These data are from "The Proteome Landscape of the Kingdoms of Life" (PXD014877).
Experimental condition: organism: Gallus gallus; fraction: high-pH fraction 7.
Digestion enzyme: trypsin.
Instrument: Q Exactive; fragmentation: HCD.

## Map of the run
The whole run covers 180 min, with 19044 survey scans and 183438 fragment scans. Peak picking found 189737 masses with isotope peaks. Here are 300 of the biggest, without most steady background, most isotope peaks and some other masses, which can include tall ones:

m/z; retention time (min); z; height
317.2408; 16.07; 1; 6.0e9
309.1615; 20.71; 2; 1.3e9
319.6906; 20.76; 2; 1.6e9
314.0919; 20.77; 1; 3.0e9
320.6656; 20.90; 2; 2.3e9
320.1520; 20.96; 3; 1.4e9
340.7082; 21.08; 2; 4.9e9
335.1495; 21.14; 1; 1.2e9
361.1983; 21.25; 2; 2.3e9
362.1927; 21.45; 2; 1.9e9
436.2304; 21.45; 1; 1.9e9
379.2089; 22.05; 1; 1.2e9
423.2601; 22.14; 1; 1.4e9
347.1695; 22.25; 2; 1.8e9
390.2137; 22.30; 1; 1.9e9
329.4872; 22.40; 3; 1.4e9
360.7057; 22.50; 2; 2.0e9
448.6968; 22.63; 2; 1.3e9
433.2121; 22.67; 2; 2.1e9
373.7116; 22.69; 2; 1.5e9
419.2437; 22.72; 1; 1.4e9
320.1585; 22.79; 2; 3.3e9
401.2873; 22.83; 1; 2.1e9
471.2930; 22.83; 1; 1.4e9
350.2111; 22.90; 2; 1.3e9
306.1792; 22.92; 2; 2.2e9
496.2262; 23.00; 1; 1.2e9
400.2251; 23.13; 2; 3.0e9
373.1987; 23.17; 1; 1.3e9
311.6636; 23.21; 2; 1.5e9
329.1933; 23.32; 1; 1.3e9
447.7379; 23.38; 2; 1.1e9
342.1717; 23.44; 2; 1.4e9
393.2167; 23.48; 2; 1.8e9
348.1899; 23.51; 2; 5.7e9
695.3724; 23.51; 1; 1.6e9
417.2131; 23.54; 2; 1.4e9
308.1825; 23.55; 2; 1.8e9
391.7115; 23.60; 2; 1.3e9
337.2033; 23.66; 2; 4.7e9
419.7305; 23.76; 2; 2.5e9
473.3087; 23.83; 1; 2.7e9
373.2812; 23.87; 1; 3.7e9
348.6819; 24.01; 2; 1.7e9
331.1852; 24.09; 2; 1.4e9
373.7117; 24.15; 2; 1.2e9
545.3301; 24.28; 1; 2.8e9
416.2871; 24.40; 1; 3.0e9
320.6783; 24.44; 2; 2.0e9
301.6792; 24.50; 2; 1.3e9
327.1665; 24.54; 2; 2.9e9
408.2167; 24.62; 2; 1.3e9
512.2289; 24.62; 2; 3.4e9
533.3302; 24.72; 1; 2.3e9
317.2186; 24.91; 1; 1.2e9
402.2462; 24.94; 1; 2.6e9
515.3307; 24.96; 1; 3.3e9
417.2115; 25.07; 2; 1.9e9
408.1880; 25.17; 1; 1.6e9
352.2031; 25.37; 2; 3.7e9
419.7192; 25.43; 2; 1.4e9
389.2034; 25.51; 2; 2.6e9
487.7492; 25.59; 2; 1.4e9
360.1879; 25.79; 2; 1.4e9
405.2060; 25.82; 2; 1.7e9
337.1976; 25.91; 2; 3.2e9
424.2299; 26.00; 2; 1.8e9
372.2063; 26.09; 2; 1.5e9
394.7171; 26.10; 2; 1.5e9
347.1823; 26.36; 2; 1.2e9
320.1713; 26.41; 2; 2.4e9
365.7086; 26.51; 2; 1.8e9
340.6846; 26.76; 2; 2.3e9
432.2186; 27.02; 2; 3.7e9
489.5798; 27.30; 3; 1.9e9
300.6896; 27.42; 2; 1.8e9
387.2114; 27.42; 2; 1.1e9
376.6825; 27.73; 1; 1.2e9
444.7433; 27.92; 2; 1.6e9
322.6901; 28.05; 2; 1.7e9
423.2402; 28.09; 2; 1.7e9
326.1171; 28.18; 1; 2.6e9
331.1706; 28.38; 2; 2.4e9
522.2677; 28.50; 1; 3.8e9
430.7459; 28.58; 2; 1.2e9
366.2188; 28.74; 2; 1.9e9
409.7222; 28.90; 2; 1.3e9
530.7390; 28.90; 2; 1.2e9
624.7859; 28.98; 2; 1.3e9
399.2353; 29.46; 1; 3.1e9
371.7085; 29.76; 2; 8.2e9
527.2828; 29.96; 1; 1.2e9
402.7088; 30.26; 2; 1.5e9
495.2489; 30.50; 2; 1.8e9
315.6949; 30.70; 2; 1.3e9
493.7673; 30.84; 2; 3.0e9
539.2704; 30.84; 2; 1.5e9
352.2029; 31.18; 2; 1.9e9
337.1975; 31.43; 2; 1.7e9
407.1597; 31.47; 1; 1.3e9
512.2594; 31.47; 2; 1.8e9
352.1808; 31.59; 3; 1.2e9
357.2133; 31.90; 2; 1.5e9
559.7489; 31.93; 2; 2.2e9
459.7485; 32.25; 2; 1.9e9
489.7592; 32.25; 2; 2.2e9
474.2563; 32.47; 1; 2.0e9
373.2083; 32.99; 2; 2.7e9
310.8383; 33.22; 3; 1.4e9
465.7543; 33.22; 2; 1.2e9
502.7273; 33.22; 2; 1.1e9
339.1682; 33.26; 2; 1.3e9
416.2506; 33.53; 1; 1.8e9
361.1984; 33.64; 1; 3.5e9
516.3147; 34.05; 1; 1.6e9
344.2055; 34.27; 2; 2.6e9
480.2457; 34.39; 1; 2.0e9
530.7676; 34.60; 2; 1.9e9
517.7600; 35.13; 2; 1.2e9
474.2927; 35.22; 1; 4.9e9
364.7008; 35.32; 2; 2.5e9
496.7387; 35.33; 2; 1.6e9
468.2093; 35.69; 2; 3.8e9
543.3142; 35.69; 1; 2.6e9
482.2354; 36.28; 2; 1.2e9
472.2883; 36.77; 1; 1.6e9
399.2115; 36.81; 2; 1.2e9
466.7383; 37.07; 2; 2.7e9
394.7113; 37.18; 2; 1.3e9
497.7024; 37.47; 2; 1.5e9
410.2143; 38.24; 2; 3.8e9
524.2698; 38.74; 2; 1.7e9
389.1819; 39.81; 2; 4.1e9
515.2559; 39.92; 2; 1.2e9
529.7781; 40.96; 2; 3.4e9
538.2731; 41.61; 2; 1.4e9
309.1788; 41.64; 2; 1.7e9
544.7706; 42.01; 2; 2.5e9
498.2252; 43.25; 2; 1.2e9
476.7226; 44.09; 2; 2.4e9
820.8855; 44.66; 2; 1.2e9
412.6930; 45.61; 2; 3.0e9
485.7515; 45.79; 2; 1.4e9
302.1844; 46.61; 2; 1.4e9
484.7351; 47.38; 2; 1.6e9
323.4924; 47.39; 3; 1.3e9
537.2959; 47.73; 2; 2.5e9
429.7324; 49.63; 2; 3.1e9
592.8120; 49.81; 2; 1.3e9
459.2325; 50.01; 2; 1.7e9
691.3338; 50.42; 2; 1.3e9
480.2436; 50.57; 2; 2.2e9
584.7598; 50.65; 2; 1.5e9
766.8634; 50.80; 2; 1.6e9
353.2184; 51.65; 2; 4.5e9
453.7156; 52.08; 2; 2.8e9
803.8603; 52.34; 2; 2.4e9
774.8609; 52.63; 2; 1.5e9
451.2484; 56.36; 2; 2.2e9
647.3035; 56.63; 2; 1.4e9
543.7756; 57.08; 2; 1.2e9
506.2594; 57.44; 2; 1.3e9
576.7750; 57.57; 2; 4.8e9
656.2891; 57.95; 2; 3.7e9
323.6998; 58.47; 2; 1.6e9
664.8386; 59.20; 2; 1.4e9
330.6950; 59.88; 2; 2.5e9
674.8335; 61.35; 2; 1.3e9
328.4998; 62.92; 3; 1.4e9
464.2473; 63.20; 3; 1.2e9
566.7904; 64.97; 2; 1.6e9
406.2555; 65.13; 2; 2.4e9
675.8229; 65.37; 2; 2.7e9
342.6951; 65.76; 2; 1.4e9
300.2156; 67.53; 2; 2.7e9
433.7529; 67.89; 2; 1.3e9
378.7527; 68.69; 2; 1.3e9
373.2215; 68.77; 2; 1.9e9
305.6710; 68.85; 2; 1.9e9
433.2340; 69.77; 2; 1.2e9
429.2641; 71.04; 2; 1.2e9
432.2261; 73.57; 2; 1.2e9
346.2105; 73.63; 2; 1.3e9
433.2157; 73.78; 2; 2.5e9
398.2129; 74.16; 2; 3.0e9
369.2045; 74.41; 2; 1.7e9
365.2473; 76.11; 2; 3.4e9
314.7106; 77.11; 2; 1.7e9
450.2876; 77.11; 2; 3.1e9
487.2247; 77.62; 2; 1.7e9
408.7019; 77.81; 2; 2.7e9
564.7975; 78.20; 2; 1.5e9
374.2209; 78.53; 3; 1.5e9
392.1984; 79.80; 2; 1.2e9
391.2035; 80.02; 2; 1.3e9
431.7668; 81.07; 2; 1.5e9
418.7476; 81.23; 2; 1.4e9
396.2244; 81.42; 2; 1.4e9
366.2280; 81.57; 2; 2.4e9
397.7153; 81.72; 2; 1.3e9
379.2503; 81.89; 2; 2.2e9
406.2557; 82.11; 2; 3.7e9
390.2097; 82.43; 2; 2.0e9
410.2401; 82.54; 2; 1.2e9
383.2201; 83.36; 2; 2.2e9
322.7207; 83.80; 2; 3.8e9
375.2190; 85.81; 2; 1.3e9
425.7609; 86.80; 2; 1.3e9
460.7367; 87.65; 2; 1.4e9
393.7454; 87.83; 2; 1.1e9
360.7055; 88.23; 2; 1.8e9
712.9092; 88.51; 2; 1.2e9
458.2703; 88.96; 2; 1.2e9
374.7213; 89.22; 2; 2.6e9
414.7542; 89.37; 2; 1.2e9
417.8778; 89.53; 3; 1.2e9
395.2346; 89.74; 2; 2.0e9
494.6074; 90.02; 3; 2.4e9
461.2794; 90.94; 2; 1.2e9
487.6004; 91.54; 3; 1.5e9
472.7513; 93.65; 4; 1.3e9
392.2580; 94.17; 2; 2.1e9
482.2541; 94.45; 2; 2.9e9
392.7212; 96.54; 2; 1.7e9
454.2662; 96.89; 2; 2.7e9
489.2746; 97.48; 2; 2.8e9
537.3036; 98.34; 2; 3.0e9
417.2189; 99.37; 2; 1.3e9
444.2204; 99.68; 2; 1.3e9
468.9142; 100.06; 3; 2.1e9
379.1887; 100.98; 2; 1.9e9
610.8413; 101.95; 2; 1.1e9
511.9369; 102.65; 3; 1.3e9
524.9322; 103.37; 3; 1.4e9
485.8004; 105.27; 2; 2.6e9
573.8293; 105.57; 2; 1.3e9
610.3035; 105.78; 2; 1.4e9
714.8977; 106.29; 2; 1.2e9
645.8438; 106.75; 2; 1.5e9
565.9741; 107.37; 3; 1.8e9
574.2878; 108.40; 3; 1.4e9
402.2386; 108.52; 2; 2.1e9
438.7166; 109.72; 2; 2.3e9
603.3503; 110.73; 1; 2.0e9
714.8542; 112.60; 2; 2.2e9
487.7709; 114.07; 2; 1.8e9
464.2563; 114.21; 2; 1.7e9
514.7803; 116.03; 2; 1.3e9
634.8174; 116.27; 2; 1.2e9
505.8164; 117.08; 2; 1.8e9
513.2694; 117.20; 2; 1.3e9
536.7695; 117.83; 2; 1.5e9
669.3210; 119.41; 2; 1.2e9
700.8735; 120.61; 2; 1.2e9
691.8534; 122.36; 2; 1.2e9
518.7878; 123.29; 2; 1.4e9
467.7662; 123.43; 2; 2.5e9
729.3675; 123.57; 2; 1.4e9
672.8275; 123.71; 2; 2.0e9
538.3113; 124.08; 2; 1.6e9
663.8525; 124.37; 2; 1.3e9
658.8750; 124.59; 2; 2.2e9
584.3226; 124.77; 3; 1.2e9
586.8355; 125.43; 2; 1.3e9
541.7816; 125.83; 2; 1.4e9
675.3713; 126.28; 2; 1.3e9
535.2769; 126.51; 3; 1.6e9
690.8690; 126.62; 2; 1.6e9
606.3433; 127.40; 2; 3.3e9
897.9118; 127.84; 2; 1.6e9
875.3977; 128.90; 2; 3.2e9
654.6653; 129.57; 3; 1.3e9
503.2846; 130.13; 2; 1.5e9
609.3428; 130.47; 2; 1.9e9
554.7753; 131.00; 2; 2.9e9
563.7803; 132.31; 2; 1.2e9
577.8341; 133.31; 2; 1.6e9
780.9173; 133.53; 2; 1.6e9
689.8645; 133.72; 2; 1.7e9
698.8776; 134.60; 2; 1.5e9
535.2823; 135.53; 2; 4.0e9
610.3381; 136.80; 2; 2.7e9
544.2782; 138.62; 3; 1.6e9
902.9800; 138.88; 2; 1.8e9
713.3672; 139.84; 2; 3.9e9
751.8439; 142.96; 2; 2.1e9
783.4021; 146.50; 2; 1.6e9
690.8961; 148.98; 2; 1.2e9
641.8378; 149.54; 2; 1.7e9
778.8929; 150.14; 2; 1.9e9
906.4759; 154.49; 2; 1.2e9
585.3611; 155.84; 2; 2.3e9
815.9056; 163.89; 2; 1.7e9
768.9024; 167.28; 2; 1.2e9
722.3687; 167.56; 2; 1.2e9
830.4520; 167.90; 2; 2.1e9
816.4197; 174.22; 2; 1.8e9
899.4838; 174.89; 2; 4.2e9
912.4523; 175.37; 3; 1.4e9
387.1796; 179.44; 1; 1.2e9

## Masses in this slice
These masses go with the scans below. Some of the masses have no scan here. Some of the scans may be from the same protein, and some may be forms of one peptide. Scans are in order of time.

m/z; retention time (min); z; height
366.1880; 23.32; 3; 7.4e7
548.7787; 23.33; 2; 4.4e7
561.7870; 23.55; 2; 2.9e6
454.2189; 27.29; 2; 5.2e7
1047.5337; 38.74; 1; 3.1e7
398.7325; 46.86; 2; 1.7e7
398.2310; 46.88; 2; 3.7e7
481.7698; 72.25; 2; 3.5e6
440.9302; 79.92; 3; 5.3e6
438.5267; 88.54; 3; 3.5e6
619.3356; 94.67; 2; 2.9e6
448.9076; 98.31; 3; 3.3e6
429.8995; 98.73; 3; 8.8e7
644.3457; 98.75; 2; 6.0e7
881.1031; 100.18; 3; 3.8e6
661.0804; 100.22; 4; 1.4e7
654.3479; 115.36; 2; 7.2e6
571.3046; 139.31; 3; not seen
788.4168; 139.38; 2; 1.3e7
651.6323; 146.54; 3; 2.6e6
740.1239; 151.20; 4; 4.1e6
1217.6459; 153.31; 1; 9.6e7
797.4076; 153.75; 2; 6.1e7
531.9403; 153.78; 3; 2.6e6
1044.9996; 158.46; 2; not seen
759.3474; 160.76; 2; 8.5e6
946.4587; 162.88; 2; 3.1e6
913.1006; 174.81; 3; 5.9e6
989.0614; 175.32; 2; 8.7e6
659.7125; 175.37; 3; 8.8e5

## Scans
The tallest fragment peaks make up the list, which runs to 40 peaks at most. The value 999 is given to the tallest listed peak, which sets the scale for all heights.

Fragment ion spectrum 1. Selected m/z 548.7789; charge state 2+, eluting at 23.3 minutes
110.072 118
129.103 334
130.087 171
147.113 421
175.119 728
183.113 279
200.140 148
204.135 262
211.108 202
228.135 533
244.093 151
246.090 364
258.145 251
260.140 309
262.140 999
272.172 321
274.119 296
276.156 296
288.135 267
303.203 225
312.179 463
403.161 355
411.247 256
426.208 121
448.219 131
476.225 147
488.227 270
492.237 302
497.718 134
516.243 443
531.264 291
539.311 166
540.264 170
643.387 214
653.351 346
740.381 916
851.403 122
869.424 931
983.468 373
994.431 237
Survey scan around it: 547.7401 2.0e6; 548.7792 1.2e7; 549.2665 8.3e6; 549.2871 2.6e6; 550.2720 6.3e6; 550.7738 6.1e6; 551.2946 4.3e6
Peak identities:
175.12: y1+ +R
312.18: y2+ +H
411.25: y3+ +V
539.31: y4+ +Q
653.35: y5+ +N
740.38: y6+ +S
869.42: y7+ +E
983.47: y8+ +N
492.24: y8++
228.14: b2+ +LN
426.21: y7-H2O++
211.11: b2-NH3+
200.14: a2+
540.26: precursor-NH3++
244.09: internal NE
110.07: Imm-H
Proposed peptide: LNESNQVHR
Estimated probability: 0.99

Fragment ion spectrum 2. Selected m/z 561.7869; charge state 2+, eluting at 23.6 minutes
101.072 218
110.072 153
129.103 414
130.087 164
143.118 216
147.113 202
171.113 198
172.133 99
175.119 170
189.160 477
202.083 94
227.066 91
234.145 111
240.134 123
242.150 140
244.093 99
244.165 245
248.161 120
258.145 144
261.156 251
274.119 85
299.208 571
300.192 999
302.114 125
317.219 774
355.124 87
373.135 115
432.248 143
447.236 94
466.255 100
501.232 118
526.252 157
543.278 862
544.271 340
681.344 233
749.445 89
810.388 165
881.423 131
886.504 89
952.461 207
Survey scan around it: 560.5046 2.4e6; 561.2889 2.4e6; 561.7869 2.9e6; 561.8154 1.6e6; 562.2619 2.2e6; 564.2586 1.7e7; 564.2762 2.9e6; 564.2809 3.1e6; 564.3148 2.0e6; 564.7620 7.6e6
Peak identities:
175.12: y1+ +R
466.26: y4+ +GPH
681.34: y7+ +GSA
810.39: y8+ +E
881.42: y9+ +A
952.46: y10+ +A
171.11: b2+ +AV
242.15: b3+ +A
143.12: a2+
110.07: Imm-H
Proposed peptide: AVAAEGSAGPHR
Estimated probability: 0.99

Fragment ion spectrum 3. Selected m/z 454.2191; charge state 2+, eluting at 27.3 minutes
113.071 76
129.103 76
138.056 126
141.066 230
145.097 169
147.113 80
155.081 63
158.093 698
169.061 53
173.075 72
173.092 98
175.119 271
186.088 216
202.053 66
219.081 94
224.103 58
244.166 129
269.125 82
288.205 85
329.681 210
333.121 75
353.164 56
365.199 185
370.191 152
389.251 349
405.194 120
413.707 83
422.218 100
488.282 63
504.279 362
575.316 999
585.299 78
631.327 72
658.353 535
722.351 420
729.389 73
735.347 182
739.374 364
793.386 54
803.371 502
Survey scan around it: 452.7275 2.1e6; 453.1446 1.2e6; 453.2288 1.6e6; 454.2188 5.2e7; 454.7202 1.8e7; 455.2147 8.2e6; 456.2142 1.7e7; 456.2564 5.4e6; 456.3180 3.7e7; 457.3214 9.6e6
Peak identities:
175.12: y1+ +R
288.21: y2+ +L
389.25: y3+ +T
504.28: y4+ +D
575.32: y5+ +A
722.35: y6+ +M[Oxidation]
793.39: y7+ +A
186.09: b2+ +NA
333.12: b3+ +M[Oxidation]
658.35: y6-CH4SO+
353.16: y6-NH3++
729.39: y7-CH4SO+
169.06: b2-NH3+
269.13: b3-CH4SO+
158.09: a2+
422.22: precursor-CH4SO++
219.08: internal AM[Oxidation]
Proposed peptide: NAM[Oxidation]ADTLR
Estimated probability: 0.99

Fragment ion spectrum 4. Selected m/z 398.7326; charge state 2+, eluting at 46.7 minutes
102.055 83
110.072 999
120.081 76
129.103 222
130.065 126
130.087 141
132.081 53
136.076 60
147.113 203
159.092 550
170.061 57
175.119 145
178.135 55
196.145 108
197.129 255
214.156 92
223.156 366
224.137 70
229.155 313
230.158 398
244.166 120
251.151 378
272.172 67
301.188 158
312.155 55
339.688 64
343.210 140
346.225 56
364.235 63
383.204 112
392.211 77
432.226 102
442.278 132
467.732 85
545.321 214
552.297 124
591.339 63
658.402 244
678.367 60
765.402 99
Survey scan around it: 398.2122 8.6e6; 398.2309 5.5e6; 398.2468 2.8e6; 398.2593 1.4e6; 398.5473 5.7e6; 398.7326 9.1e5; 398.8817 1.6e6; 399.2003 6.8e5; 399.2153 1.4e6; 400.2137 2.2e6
Peak identities:
147.11: y1+ +K
244.17: y2+ +P
301.19: y3+ +G
432.23: y4+ +M
658.40: y6+ +LI
251.15: b2+ +HL
364.24: b3+ +I
552.30: b5+ +MG
129.10: y1-H2O+
130.09: y1-NH3+
346.23: b3-H2O+
223.16: a2+
110.07: Imm-H
Proposed peptide: HLIMGPK isolated at M+1
Estimated probability: 0.99

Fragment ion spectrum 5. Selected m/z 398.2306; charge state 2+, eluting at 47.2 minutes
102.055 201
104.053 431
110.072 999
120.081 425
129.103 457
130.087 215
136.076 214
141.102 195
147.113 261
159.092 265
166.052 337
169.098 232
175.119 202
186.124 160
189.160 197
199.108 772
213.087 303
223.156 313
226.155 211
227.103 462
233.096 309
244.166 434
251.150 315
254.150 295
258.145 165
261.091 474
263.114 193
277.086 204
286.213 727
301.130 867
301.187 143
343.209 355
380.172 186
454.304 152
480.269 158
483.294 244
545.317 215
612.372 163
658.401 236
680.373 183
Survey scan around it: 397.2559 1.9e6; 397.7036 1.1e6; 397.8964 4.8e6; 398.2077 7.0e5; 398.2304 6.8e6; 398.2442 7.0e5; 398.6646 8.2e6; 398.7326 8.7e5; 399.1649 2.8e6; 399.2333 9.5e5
Peak identities:
147.11: y1+ +K
244.17: y2+ +P
301.19: y3+ +G
545.32: y5+ +IM
658.40: y6+ +L
251.15: b2+ +HL
129.10: y1-H2O+
130.09: y1-NH3+
226.16: y2-H2O+
223.16: a2+
104.05: Imm-M
110.07: Imm-H
Proposed peptide: HLIMGPK
Estimated probability: 0.99

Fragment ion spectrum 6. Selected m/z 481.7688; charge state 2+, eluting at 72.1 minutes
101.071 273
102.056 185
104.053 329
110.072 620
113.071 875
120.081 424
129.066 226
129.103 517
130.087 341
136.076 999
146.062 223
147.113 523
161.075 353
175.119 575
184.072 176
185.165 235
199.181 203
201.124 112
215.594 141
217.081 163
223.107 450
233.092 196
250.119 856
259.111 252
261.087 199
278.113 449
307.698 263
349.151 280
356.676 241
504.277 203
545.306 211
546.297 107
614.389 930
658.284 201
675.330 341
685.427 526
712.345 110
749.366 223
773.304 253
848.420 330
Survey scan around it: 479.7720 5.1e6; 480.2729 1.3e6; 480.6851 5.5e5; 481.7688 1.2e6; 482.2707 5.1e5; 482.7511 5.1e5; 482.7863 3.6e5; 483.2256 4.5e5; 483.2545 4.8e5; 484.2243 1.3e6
Peak identities:
147.11: y1+ +K
614.39: y6+
307.70: y6++
685.43: y7+ +A
278.11: b2+ +NY
349.15: b3+ +A
129.10: y1-H2O+
130.09: y1-NH3+
261.09: b2-NH3+
250.12: a2+
136.08: Imm-Y
Proposed peptide: NYAPGVTLK
Estimated probability: 0.50
Other contenders: another sequence or form (0.50)

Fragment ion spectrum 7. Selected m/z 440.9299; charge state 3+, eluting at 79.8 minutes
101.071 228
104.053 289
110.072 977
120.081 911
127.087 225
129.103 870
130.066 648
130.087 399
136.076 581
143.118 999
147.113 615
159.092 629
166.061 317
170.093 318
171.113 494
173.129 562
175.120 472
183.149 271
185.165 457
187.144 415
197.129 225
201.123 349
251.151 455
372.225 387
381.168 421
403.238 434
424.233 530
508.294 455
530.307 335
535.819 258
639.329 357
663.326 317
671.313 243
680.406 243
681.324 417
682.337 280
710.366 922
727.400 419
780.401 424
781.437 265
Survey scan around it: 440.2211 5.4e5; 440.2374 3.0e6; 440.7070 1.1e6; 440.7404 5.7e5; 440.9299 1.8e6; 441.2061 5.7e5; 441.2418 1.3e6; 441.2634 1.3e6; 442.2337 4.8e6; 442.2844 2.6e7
Peak identities:
175.12: y1+ +R
530.31: y4+ +QLN
535.82: y8++
403.24: y9+++ +H
251.15: b2+ +IH
508.29: b8-NH3++
101.07: Imm-Q
110.07: Imm-H
Proposed peptide: IHLEIK[Carbamidomethyl]QLNR
Estimated probability: 0.35
Other contenders: another sequence or form (0.65)

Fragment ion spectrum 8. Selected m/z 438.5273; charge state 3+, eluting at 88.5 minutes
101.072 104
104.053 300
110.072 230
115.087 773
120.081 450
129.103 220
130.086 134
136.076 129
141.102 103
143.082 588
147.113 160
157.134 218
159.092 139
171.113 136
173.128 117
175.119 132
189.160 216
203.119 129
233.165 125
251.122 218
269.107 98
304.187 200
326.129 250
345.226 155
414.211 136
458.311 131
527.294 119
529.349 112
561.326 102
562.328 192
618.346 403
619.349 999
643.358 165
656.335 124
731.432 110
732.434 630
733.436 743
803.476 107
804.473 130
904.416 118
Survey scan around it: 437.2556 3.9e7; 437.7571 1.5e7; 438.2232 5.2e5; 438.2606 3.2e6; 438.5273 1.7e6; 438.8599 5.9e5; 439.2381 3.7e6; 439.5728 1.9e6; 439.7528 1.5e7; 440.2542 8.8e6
Peak identities:
147.11: y1+ +K
904.42: y7+
129.10: y1-H2O+
130.09: y1-NH3+
251.12: a2+
104.05: Imm-M
110.07: Imm-H
120.08: Imm-F
136.08: Imm-Y
Proposed peptide: MFMDDYHNLK
Estimated probability: 0.60
Other contenders: another sequence or form (0.40)
Apparently also in the isolation window: RQELEQALGIR [z=3] - y1+ 175.12, y3+ 345.23, b3+ 414.21, y4+ 458.31, b4+ 527.29, y5+ 529.35, b5+ 656.34

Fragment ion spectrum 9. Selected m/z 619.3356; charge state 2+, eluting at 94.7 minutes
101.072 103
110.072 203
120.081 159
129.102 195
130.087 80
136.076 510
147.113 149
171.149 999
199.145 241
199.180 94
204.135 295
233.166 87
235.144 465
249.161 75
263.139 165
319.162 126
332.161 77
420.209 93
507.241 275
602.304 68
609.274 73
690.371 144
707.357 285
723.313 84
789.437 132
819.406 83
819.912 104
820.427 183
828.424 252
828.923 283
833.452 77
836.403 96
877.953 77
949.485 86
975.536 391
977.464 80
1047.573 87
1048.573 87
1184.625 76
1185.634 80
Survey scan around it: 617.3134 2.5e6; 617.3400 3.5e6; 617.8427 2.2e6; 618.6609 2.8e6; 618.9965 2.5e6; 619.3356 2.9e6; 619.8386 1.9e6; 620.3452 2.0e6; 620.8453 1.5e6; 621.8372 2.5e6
Peak identities:
147.11: y1+ +K
690.37: y6+
789.44: y7+ +V
975.54: y9+ +SV
263.14: b2+ +YV
129.10: y1-H2O+
130.09: y1-NH3+
332.16: b3-H2O+
235.14: a2+
136.08: Imm-Y
Proposed peptide: YVSVVTEEIAK
Estimated probability: 0.90

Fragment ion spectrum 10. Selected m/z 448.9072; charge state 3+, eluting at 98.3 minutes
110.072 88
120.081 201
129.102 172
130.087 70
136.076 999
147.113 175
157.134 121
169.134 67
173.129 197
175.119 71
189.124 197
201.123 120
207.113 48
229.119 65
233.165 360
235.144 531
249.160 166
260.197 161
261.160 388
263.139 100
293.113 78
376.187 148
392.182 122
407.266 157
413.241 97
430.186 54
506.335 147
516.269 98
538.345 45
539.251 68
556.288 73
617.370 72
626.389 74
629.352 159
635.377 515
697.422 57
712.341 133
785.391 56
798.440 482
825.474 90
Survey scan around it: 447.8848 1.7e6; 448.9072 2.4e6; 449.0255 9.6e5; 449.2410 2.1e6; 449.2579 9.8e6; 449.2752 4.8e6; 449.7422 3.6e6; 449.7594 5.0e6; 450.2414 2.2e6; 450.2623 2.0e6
Peak identities:
147.11: y1+ +K
260.20: y2+ +L
407.27: y3+ +F
506.34: y4+ +V
635.38: y5+ +E
129.10: y1-H2O+
130.09: y1-NH3+
617.37: y5-H2O+
157.13: a2+
376.19: internal FEV
539.25: internal YFEV
120.08: Imm-F
136.08: Imm-Y
Proposed peptide: AIQSYFEVFLK
Estimated probability: 0.80
Other contenders: another sequence or form (0.20)

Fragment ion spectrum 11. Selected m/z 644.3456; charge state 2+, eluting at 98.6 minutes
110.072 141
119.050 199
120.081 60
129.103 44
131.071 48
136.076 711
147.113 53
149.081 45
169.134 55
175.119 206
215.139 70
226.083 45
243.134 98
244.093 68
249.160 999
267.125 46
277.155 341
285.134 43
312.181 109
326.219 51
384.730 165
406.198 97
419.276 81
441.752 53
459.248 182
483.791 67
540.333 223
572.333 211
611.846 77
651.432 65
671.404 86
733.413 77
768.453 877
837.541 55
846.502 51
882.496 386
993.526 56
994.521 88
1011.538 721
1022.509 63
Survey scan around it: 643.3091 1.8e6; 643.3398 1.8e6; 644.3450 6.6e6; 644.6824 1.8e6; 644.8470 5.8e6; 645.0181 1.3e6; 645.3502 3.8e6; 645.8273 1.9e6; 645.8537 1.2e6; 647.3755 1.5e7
Peak identities:
175.12: y1+ +R
312.18: y2+ +H
459.25: y3+ +F
572.33: y4+ +L
671.40: y5+ +V
768.45: y6+ +P
384.73: y6++
882.50: y7+ +N
441.75: y7++
1011.54: y8+ +E
277.16: b2+ +YI
406.20: b3+ +E
993.53: y8-H2O+
994.52: y8-NH3+
249.16: a2+
215.14: internal IE-CO
226.08: internal EN-H2O
243.13: internal IE
244.09: internal EN
285.13: internal FH
110.07: Imm-H
120.08: Imm-F
136.08: Imm-Y
Proposed peptide: YIENPVLFHR
Estimated probability: 0.99

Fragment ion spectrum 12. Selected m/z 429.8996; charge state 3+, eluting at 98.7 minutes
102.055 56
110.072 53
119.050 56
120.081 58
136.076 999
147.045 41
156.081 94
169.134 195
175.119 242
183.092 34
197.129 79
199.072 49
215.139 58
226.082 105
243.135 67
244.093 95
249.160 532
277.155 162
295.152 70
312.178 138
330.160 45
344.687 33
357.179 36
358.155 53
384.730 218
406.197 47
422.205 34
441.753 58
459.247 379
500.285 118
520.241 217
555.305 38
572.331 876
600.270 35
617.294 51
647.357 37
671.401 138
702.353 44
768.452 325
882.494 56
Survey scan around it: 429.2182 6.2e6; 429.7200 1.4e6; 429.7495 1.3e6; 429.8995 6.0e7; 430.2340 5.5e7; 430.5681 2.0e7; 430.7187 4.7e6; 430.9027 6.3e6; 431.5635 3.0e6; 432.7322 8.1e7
The same neutral mass as scan 11, at another charge and at about the same time. Recurring here: that scan's y2+, y3+, y4+, y5+, y6+, y6++, y7+ and y7++.
Peak identities:
175.12: y1+ +R
312.18: y2+ +H
459.25: y3+ +F
572.33: y4+ +L
671.40: y5+ +V
768.45: y6+ +P
384.73: y6++
882.49: y7+ +N
441.75: y7++
277.16: b2+ +YI
406.20: b3+ +E
520.24: b4+ +N
617.29: b5+ +P
295.15: y2-NH3+
555.31: y4-NH3+
600.27: b5-NH3+
249.16: a2+
169.13: internal PV-CO
197.13: internal PV
215.14: internal IE-CO
226.08: internal EN-H2O
243.14: internal IE
244.09: internal EN
357.18: internal IEN
102.06: Imm-E
110.07: Imm-H
120.08: Imm-F
136.08: Imm-Y
Proposed peptide: YIENPVLFHR
Estimated probability: 0.99

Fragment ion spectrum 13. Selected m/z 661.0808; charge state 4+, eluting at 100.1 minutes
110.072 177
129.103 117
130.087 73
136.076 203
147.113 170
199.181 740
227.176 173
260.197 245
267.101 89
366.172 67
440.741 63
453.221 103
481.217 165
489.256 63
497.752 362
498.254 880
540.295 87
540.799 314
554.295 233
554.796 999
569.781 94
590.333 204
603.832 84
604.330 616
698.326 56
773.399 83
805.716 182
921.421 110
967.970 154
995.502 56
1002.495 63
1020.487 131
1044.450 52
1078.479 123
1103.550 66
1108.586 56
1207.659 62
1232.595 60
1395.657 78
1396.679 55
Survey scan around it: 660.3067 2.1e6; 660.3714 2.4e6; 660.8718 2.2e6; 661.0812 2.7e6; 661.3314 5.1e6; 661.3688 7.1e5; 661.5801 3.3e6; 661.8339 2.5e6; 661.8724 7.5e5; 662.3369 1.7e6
Peak identities:
147.11: y1+ +K
260.20: y2+ +I
773.40: y6+
1002.50: y8+ +TQ
1103.55: y9+ +T
1232.60: y10+ +E
1395.66: y11+ +Y
698.33: y11++
967.97: y18++
805.72: y23+++
227.18: b2+ +LI
129.10: y1-H2O+
130.09: y1-NH3+
199.18: a2+
110.07: Imm-H
136.08: Imm-Y
Proposed peptide: LISGAQHPGSAAGVYETTQHFNDIK
Estimated probability: 0.90

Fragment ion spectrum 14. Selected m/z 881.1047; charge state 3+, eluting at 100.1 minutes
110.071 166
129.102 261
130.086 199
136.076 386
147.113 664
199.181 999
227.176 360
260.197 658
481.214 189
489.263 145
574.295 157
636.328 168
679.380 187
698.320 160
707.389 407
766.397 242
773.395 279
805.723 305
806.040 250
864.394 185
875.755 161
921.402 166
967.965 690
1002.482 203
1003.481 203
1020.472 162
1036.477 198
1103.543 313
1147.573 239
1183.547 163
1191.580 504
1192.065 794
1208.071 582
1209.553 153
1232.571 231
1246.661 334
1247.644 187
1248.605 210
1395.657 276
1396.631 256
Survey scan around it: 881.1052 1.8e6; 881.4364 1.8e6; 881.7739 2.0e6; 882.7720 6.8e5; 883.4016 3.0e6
The same neutral mass as scan 13, at another charge and at about the same time. Shared peaks include scan 13's y2+, y6+, y8+, y9+, y10+, y11+, y11++ and y18++.
Peak identities:
147.11: y1+ +K
260.20: y2+ +I
489.26: y4+ +ND
636.33: y5+ +F
773.40: y6+ +H
1002.48: y8+ +TQ
1103.54: y9+ +T
1232.57: y10+ +E
1395.66: y11+ +Y
698.32: y11++
967.97: y18++
1036.48: y19++ +H
1208.07: y23++
227.18: b2+ +LI
707.39: b7+
1147.57: b13+
574.30: b13++
1246.66: b14+ +V
1003.48: b20++
1191.58: b23++ +FND
129.10: y1-H2O+
130.09: y1-NH3+
199.18: a2+
110.07: Imm-H
136.08: Imm-Y
Proposed peptide: LISGAQHPGSAAGVYETTQHFNDIK
Estimated probability: 0.99

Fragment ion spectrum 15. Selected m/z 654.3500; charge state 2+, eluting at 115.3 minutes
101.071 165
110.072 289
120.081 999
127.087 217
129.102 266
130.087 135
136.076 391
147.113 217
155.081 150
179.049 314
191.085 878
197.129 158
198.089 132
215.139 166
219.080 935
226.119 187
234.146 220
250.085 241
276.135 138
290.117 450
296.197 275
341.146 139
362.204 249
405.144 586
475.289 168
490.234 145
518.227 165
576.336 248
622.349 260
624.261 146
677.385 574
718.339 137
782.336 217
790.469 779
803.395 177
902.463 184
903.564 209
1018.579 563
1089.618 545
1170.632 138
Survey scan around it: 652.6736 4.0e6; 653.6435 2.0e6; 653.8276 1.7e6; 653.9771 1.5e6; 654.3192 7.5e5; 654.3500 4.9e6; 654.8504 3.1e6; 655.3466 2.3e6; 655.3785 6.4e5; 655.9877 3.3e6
Peak identities:
147.11: y1+ +K
234.15: y2+ +S
362.20: y3+ +Q
475.29: y4+ +L
576.34: y5+ +T
677.39: y6+ +T
790.47: y7+ +L
1018.58: y9+ +DI
1089.62: y10+ +A
219.08: b2+ +M[Oxidation]A
290.12: b3+ +A
405.14: b4+ +D
518.23: b5+ +I
129.10: y1-H2O+
130.09: y1-NH3+
155.08: b2-CH4SO+
226.12: b3-CH4SO+
341.15: b4-CH4SO+
191.09: a2+
490.23: a5+
622.35: precursor-CH4SO++
197.13: internal LT-H2O
215.14: internal LT
101.07: Imm-Q
Proposed peptide: M[Oxidation]AADILTTLQSK
Estimated probability: 0.99

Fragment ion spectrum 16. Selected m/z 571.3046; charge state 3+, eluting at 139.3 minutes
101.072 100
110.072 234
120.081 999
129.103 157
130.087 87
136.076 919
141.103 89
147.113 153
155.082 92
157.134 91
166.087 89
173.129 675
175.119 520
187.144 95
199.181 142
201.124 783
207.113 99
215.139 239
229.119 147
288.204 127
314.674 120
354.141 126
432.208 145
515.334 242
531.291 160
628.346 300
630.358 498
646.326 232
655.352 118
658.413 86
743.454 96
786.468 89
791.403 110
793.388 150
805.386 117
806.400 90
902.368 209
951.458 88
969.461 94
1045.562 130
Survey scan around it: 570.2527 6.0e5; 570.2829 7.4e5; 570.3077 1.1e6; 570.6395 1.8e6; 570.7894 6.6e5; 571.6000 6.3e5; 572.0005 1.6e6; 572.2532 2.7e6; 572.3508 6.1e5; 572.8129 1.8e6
Peak identities:
175.12: y1+ +R
288.20: y2+ +I
515.33: y4+ +NI
630.36: y5+ +N[Deamidated]
1045.56: y9+
201.12: b2+ +SL
969.46: b9+
951.46: b9-H2O+
173.13: a2+
354.14: internal DTH
110.07: Imm-H
Proposed peptide: SLDTHITNSLN[Deamidated]NIIR
Estimated probability: 0.95

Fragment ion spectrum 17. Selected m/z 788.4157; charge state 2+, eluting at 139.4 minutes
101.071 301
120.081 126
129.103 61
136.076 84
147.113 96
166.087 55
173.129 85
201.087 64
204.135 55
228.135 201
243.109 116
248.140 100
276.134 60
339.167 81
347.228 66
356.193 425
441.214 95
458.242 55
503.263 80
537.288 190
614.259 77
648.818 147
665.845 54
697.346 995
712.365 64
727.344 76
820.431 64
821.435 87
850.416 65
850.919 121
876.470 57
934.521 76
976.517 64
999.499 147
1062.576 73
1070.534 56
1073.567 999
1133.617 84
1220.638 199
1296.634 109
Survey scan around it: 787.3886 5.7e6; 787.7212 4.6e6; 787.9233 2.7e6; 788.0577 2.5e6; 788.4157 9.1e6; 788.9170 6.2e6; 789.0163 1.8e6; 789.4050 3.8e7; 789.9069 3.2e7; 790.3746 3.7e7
Peak identities:
147.11: y1+ +K
347.23: y3+ +TV
976.52: y8+
1073.57: y9+ +P
537.29: y9++
1220.64: y10+ +F
228.14: b2+ +LN
356.19: b3+ +Q
503.26: b4+ +F
129.10: y1-H2O+
665.85: y11-H2O++
339.17: b3-NH3+
243.11: internal NQ
248.14: internal QF-CO
276.13: internal QF
614.26: internal PC[Carbamidomethyl]ENL
727.34: internal PC[Carbamidomethyl]ENLL
101.07: Imm-Q
120.08: Imm-F
Proposed peptide: LNQFPC[Carbamidomethyl]ENLLTVK
Estimated probability: 0.99

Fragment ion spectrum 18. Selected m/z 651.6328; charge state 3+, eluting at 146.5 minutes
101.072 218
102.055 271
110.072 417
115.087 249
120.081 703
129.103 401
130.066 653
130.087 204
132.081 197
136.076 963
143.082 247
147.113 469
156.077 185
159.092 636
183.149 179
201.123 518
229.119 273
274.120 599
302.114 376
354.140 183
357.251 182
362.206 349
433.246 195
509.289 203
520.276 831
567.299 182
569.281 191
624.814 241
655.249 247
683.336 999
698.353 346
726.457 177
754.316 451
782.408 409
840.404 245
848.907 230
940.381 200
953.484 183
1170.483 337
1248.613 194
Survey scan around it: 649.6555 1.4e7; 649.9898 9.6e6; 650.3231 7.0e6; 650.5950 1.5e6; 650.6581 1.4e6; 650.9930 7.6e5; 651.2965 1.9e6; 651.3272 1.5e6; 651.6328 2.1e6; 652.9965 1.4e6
Peak identities:
147.11: y1+ +K
362.21: y3+ +SQ
433.25: y4+ +A
520.28: y5+ +S
683.34: y6+ +Y
782.41: y7+ +V
302.11: b2+ +DW
655.25: b5+ +TDH
754.32: b6+ +V
940.38: b7+ +W
1170.48: b9+ +TE
129.10: y1-H2O+
130.09: y1-NH3+
274.12: a2+
201.12: internal EV-CO
229.12: internal EV
354.14: internal TDH
101.07: Imm-Q
102.06: Imm-E
110.07: Imm-H
136.08: Imm-Y
159.09: Imm-W
Proposed peptide: DWTDHVWTEVYSASQK isolated at M+1
Estimated probability: 0.99

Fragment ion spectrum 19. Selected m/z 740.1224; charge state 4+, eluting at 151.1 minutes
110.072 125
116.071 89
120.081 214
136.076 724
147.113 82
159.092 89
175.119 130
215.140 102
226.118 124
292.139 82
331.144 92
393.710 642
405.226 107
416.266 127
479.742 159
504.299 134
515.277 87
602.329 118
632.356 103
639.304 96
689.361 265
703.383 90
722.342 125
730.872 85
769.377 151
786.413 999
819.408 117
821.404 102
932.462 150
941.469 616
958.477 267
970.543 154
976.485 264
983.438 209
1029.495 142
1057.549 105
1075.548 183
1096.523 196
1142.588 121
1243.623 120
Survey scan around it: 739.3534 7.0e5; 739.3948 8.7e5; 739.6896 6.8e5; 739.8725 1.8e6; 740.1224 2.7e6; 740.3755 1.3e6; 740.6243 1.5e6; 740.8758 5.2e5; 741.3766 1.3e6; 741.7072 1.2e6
Peak identities:
175.12: y1+ +R
416.27: y3+ +QI
602.33: y5+ +AD
689.36: y6+ +S
786.41: y7+ +P
393.71: y7++
970.54: y9+ +AI
1142.59: y11+ +GN[Deamidated]
1243.62: y12+ +T
819.41: y15++ +WAH
941.47: y17++ +PF
292.14: b3+ +GPH
405.23: b4+ +L
504.30: b5+ +V
632.36: b6+ +Q
703.38: b7+ +A
976.49: b10+ +DGT
1075.55: b11+ +V
1029.50: b20++
769.38: y7-NH3+
932.46: y17-H2O++
958.48: b10-H2O+
479.74: b10-H2O++
1057.55: b11-H2O+
639.30: internal PFWAH
110.07: Imm-H
120.08: Imm-F
159.09: Imm-W
Proposed peptide: GPHLVQADGTVPFWAHTGN[Deamidated]AIPSADQIR isolated at M+1
Estimated probability: 0.90

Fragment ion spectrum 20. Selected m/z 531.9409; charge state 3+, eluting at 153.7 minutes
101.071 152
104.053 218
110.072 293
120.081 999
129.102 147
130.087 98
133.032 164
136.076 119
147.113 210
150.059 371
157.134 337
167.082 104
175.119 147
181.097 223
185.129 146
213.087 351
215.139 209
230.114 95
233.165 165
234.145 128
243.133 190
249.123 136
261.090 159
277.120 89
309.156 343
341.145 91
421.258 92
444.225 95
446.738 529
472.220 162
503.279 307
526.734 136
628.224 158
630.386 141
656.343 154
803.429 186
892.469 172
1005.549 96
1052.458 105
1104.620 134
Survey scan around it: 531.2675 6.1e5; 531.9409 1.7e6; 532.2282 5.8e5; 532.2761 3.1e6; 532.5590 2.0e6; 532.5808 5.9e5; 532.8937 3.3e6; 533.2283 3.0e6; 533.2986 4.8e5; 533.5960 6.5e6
Peak identities:
147.11: y1+ +K
892.47: y7+
446.74: y7++
1005.55: y8+ +I
503.28: y8++
1104.62: y9+ +V
230.11: b2+ +TQ
129.10: y1-H2O+
130.09: y1-NH3+
277.12: y2-NH3+
213.09: b2-NH3+
341.15: b3-H2O+
101.07: Imm-Q
104.05: Imm-M
Proposed peptide: TQEEVIKQVNEM[Oxidation]K isolated at M+2
Estimated probability: 0.85
Other contenders: another sequence or form (0.15)

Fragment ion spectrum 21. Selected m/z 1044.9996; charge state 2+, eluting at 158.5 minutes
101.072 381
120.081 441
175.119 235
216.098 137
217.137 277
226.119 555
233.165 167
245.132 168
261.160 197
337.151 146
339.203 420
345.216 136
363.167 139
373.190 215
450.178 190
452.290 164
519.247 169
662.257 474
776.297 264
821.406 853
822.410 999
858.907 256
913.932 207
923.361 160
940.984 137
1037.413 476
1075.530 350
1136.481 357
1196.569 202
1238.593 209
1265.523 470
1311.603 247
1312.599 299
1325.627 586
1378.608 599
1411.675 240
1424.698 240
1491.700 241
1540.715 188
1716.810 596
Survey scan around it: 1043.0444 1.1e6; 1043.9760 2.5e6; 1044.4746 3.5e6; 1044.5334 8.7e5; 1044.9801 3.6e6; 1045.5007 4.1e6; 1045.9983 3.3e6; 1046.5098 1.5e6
Peak identities:
175.12: y1+ +R
450.18: y3+ +C[Carbamidomethyl]D
662.26: y5+ +PD
776.30: y6+ +N
923.36: y7+ +F
1037.41: y8+ +N
1136.48: y9+ +V
1265.52: y10+ +E
1378.61: y11+ +L
1491.70: y12+ +I
1716.81: y14+ +PQ
858.91: y14++
245.13: b2+ +IM
373.19: b3+ +Q
913.93: y15-H2O++
217.14: a2+
226.12: internal QP
339.20: internal PQI
452.29: internal PQIL
101.07: Imm-Q
120.08: Imm-F
Proposed peptide: IMQPQILEVNFNPDC[Carbamidomethyl]DR
Estimated probability: 0.99

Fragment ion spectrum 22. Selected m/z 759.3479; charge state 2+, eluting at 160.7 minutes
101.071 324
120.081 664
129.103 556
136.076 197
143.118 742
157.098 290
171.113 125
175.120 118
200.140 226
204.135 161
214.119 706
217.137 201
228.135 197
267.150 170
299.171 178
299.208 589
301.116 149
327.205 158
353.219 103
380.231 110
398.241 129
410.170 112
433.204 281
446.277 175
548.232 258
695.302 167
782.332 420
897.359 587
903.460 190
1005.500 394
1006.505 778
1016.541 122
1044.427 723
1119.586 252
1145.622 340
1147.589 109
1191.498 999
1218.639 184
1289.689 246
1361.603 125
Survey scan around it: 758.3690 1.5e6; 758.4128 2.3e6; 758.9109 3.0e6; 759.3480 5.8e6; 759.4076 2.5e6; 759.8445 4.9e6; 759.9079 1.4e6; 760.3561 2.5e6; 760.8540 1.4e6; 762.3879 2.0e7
Peak identities:
204.14: y2+ +GK
433.20: y4+ +ND
548.23: y5+ +D
695.30: y6+ +F
782.33: y7+ +S
897.36: y8+ +D
1044.43: y9+ +F
1191.50: y10+ +F
1361.60: y12+ +GI
157.10: b2+ +GV
214.12: b3+ +G
327.21: b4+ +I
129.10: a2+
299.21: a4+
143.12: internal GI-CO
171.11: internal GI
410.17: internal FFD
120.08: Imm-F
Proposed peptide: GVGIFFDSFDNDGK
Estimated probability: 0.99

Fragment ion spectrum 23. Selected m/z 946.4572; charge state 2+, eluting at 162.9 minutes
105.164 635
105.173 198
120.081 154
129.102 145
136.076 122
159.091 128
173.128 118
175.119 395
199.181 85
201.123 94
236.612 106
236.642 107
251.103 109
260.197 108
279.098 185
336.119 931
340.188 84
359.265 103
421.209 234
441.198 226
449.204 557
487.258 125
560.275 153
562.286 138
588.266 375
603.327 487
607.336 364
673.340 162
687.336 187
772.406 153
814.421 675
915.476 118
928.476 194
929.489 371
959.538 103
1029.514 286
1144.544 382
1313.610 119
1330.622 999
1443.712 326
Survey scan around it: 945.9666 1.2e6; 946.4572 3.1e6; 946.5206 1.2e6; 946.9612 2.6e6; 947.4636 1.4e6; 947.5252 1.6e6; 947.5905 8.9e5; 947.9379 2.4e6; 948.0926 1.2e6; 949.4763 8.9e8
Peak identities:
175.12: y1+ +R
603.33: y5+
814.42: y7+ +PN
915.48: y8+ +T
1029.51: y9+ +N
1144.54: y10+ +D
1330.62: y11+ +W
1443.71: y12+ +I
279.10: b2+ +DY
336.12: b3+ +G
449.20: b4+ +L
562.29: b5+ +I
1313.61: y11-NH3+
251.10: a2+
421.21: a4+
120.08: Imm-F
136.08: Imm-Y
159.09: Imm-W
Proposed peptide: DYGLIWDNTPNPPSFR
Estimated probability: 0.90

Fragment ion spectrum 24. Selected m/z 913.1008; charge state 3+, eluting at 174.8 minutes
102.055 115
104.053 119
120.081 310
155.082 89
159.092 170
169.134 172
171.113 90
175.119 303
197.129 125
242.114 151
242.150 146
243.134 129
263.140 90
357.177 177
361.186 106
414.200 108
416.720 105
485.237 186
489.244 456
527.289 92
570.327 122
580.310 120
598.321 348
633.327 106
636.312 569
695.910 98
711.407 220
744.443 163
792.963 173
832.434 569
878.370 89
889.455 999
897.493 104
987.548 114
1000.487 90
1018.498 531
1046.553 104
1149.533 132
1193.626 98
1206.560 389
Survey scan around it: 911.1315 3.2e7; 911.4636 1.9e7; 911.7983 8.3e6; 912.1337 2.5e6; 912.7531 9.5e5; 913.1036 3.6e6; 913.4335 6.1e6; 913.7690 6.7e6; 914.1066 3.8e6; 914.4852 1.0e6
Peak identities:
175.12: y1+ +R
361.19: y3+ +AD
489.24: y5+ +GA
636.31: y6+ +F
832.43: y8+ +PV
416.72: y8++
889.46: y9+ +G
1018.50: y10+ +E
1149.53: y11+ +M
1206.56: y12+ +G
171.11: b2+ +IG
242.15: b3+ +A
357.18: b4+ +D
414.20: b5+ +G
527.29: b6+ +L
598.32: b7+ +A
711.41: b8+ +I
897.49: b9+ +W
1000.49: y10-H2O+
580.31: b7-H2O+
570.33: a7+
155.08: internal GP
169.13: internal PV-CO
197.13: internal PV
102.06: Imm-E
104.05: Imm-M
120.08: Imm-F
159.09: Imm-W
Proposed peptide: IGADGLAIWFTEEQGMEGPVFGAADR
Estimated probability: 0.99

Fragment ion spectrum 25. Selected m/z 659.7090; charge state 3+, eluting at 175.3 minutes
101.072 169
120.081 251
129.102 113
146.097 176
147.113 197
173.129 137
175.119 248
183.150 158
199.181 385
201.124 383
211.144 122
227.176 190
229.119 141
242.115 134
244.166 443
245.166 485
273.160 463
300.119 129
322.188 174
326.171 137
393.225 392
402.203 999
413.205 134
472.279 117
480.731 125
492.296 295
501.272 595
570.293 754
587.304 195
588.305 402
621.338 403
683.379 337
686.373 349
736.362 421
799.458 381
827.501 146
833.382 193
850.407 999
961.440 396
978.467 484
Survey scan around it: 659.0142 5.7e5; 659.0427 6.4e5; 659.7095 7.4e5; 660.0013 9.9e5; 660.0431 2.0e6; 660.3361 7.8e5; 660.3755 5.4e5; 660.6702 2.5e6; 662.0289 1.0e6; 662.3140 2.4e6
Peak identities:
147.11: y1+ +K
244.17: y2+ +P
472.28: y4+ +VE
587.30: y5+ +D
686.37: y6+ +V
799.46: y7+ +L
227.18: b2+ +IL
129.10: y1-H2O+
199.18: a2+
Proposed peptide: ILPDSLPLDTLLVDVEPK
Estimated probability: 0.90

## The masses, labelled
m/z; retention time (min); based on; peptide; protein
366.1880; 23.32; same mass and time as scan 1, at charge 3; LNESNQVHR; NGLY1
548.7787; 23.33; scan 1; LNESNQVHR; NGLY1
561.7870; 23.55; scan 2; AVAAEGSAGPHR; LMAN1L
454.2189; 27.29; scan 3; NAM[Oxidation]ADTLR; LMAN1L
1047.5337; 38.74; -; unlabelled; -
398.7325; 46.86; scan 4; HLIMGPK isolated at M+1; MRPL51
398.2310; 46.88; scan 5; HLIMGPK; MRPL51
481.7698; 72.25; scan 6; NYAPGVTLK (uncertain); Tubulin--tyrosine ligase-like protein 12 SET-like domain-containing protein (Q5F3V1), if the peptide is right
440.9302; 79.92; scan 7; IHLEIK[Carbamidomethyl]QLNR (only a guess); LMAN1L, if the peptide is right
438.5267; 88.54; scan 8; MFMDDYHNLK (uncertain); MRPL51, if the peptide is right
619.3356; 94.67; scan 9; YVSVVTEEIAK; LMAN1L
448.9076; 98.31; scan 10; AIQSYFEVFLK (uncertain); -
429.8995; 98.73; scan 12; YIENPVLFHR; Tubulin--tyrosine ligase-like protein 12 SET-like domain-containing protein (Q5F3V1)
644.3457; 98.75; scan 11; YIENPVLFHR; Tubulin--tyrosine ligase-like protein 12 SET-like domain-containing protein (Q5F3V1)
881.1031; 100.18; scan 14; LISGAQHPGSAAGVYETTQHFNDIK; LMAN1L
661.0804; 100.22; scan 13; LISGAQHPGSAAGVYETTQHFNDIK; LMAN1L
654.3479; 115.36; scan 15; M[Oxidation]AADILTTLQSK; NGLY1
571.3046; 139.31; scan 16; SLDTHITNSLN[Deamidated]NIIR; Tubulin--tyrosine ligase-like protein 12 SET-like domain-containing protein (Q5F3V1)
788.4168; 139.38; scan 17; LNQFPC[Carbamidomethyl]ENLLTVK; Tubulin--tyrosine ligase-like protein 12 SET-like domain-containing protein (Q5F3V1)
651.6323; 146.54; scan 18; DWTDHVWTEVYSASQK isolated at M+1; NGLY1
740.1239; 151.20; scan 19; GPHLVQADGTVPFWAHTGN[Deamidated]AIPSADQIR isolated at M+1; LMAN1L
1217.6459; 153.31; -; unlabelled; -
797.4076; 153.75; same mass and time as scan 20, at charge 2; TQEEVIKQVNEM[Oxidation]K isolated at M+2; LMAN1L
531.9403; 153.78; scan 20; TQEEVIKQVNEM[Oxidation]K isolated at M+2; LMAN1L
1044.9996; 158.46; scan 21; IMQPQILEVNFNPDC[Carbamidomethyl]DR; Tubulin--tyrosine ligase-like protein 12 SET-like domain-containing protein (Q5F3V1)
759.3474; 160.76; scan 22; GVGIFFDSFDNDGK; LMAN1L
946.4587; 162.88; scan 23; DYGLIWDNTPNPPSFR; CCHC-type domain-containing protein (A0A8V0ZEE5)
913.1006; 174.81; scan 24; IGADGLAIWFTEEQGMEGPVFGAADR; LMAN1L
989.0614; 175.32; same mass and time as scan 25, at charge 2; ILPDSLPLDTLLVDVEPK; SNRPD1
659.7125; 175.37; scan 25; ILPDSLPLDTLLVDVEPK; SNRPD1

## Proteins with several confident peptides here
- Scans 1, 15 and 18: 3 peptides of Peptide-N(4)-(N-acetyl-beta-glucosaminyl)asparagine amidase (NGLY1, Q5ZJM3). These scans cover residues 112-120, 162-173 and 328-343 of its 651 residues.
- Scans 2, 3, 9, 13, 14, 19, 20, 22 and 24: 8 peptides of Lectin, mannose binding 1 like (LMAN1L, Q5F3E6). These scans cover residues 26-37, 47-74, 111-136, 139-152, 355-365 and 388-433 of its 503 residues. Scan 7 may belong here too.
- Scans 11, 12, 16, 17 and 21: 4 peptides of Tubulin--tyrosine ligase-like protein 12 SET-like domain-containing protein (RCJMB04_6f15, Q5F3V1). These scans cover residues 339-351, 409-423, 435-444 and 581-597 of its 627 residues. Scan 6 may belong here too.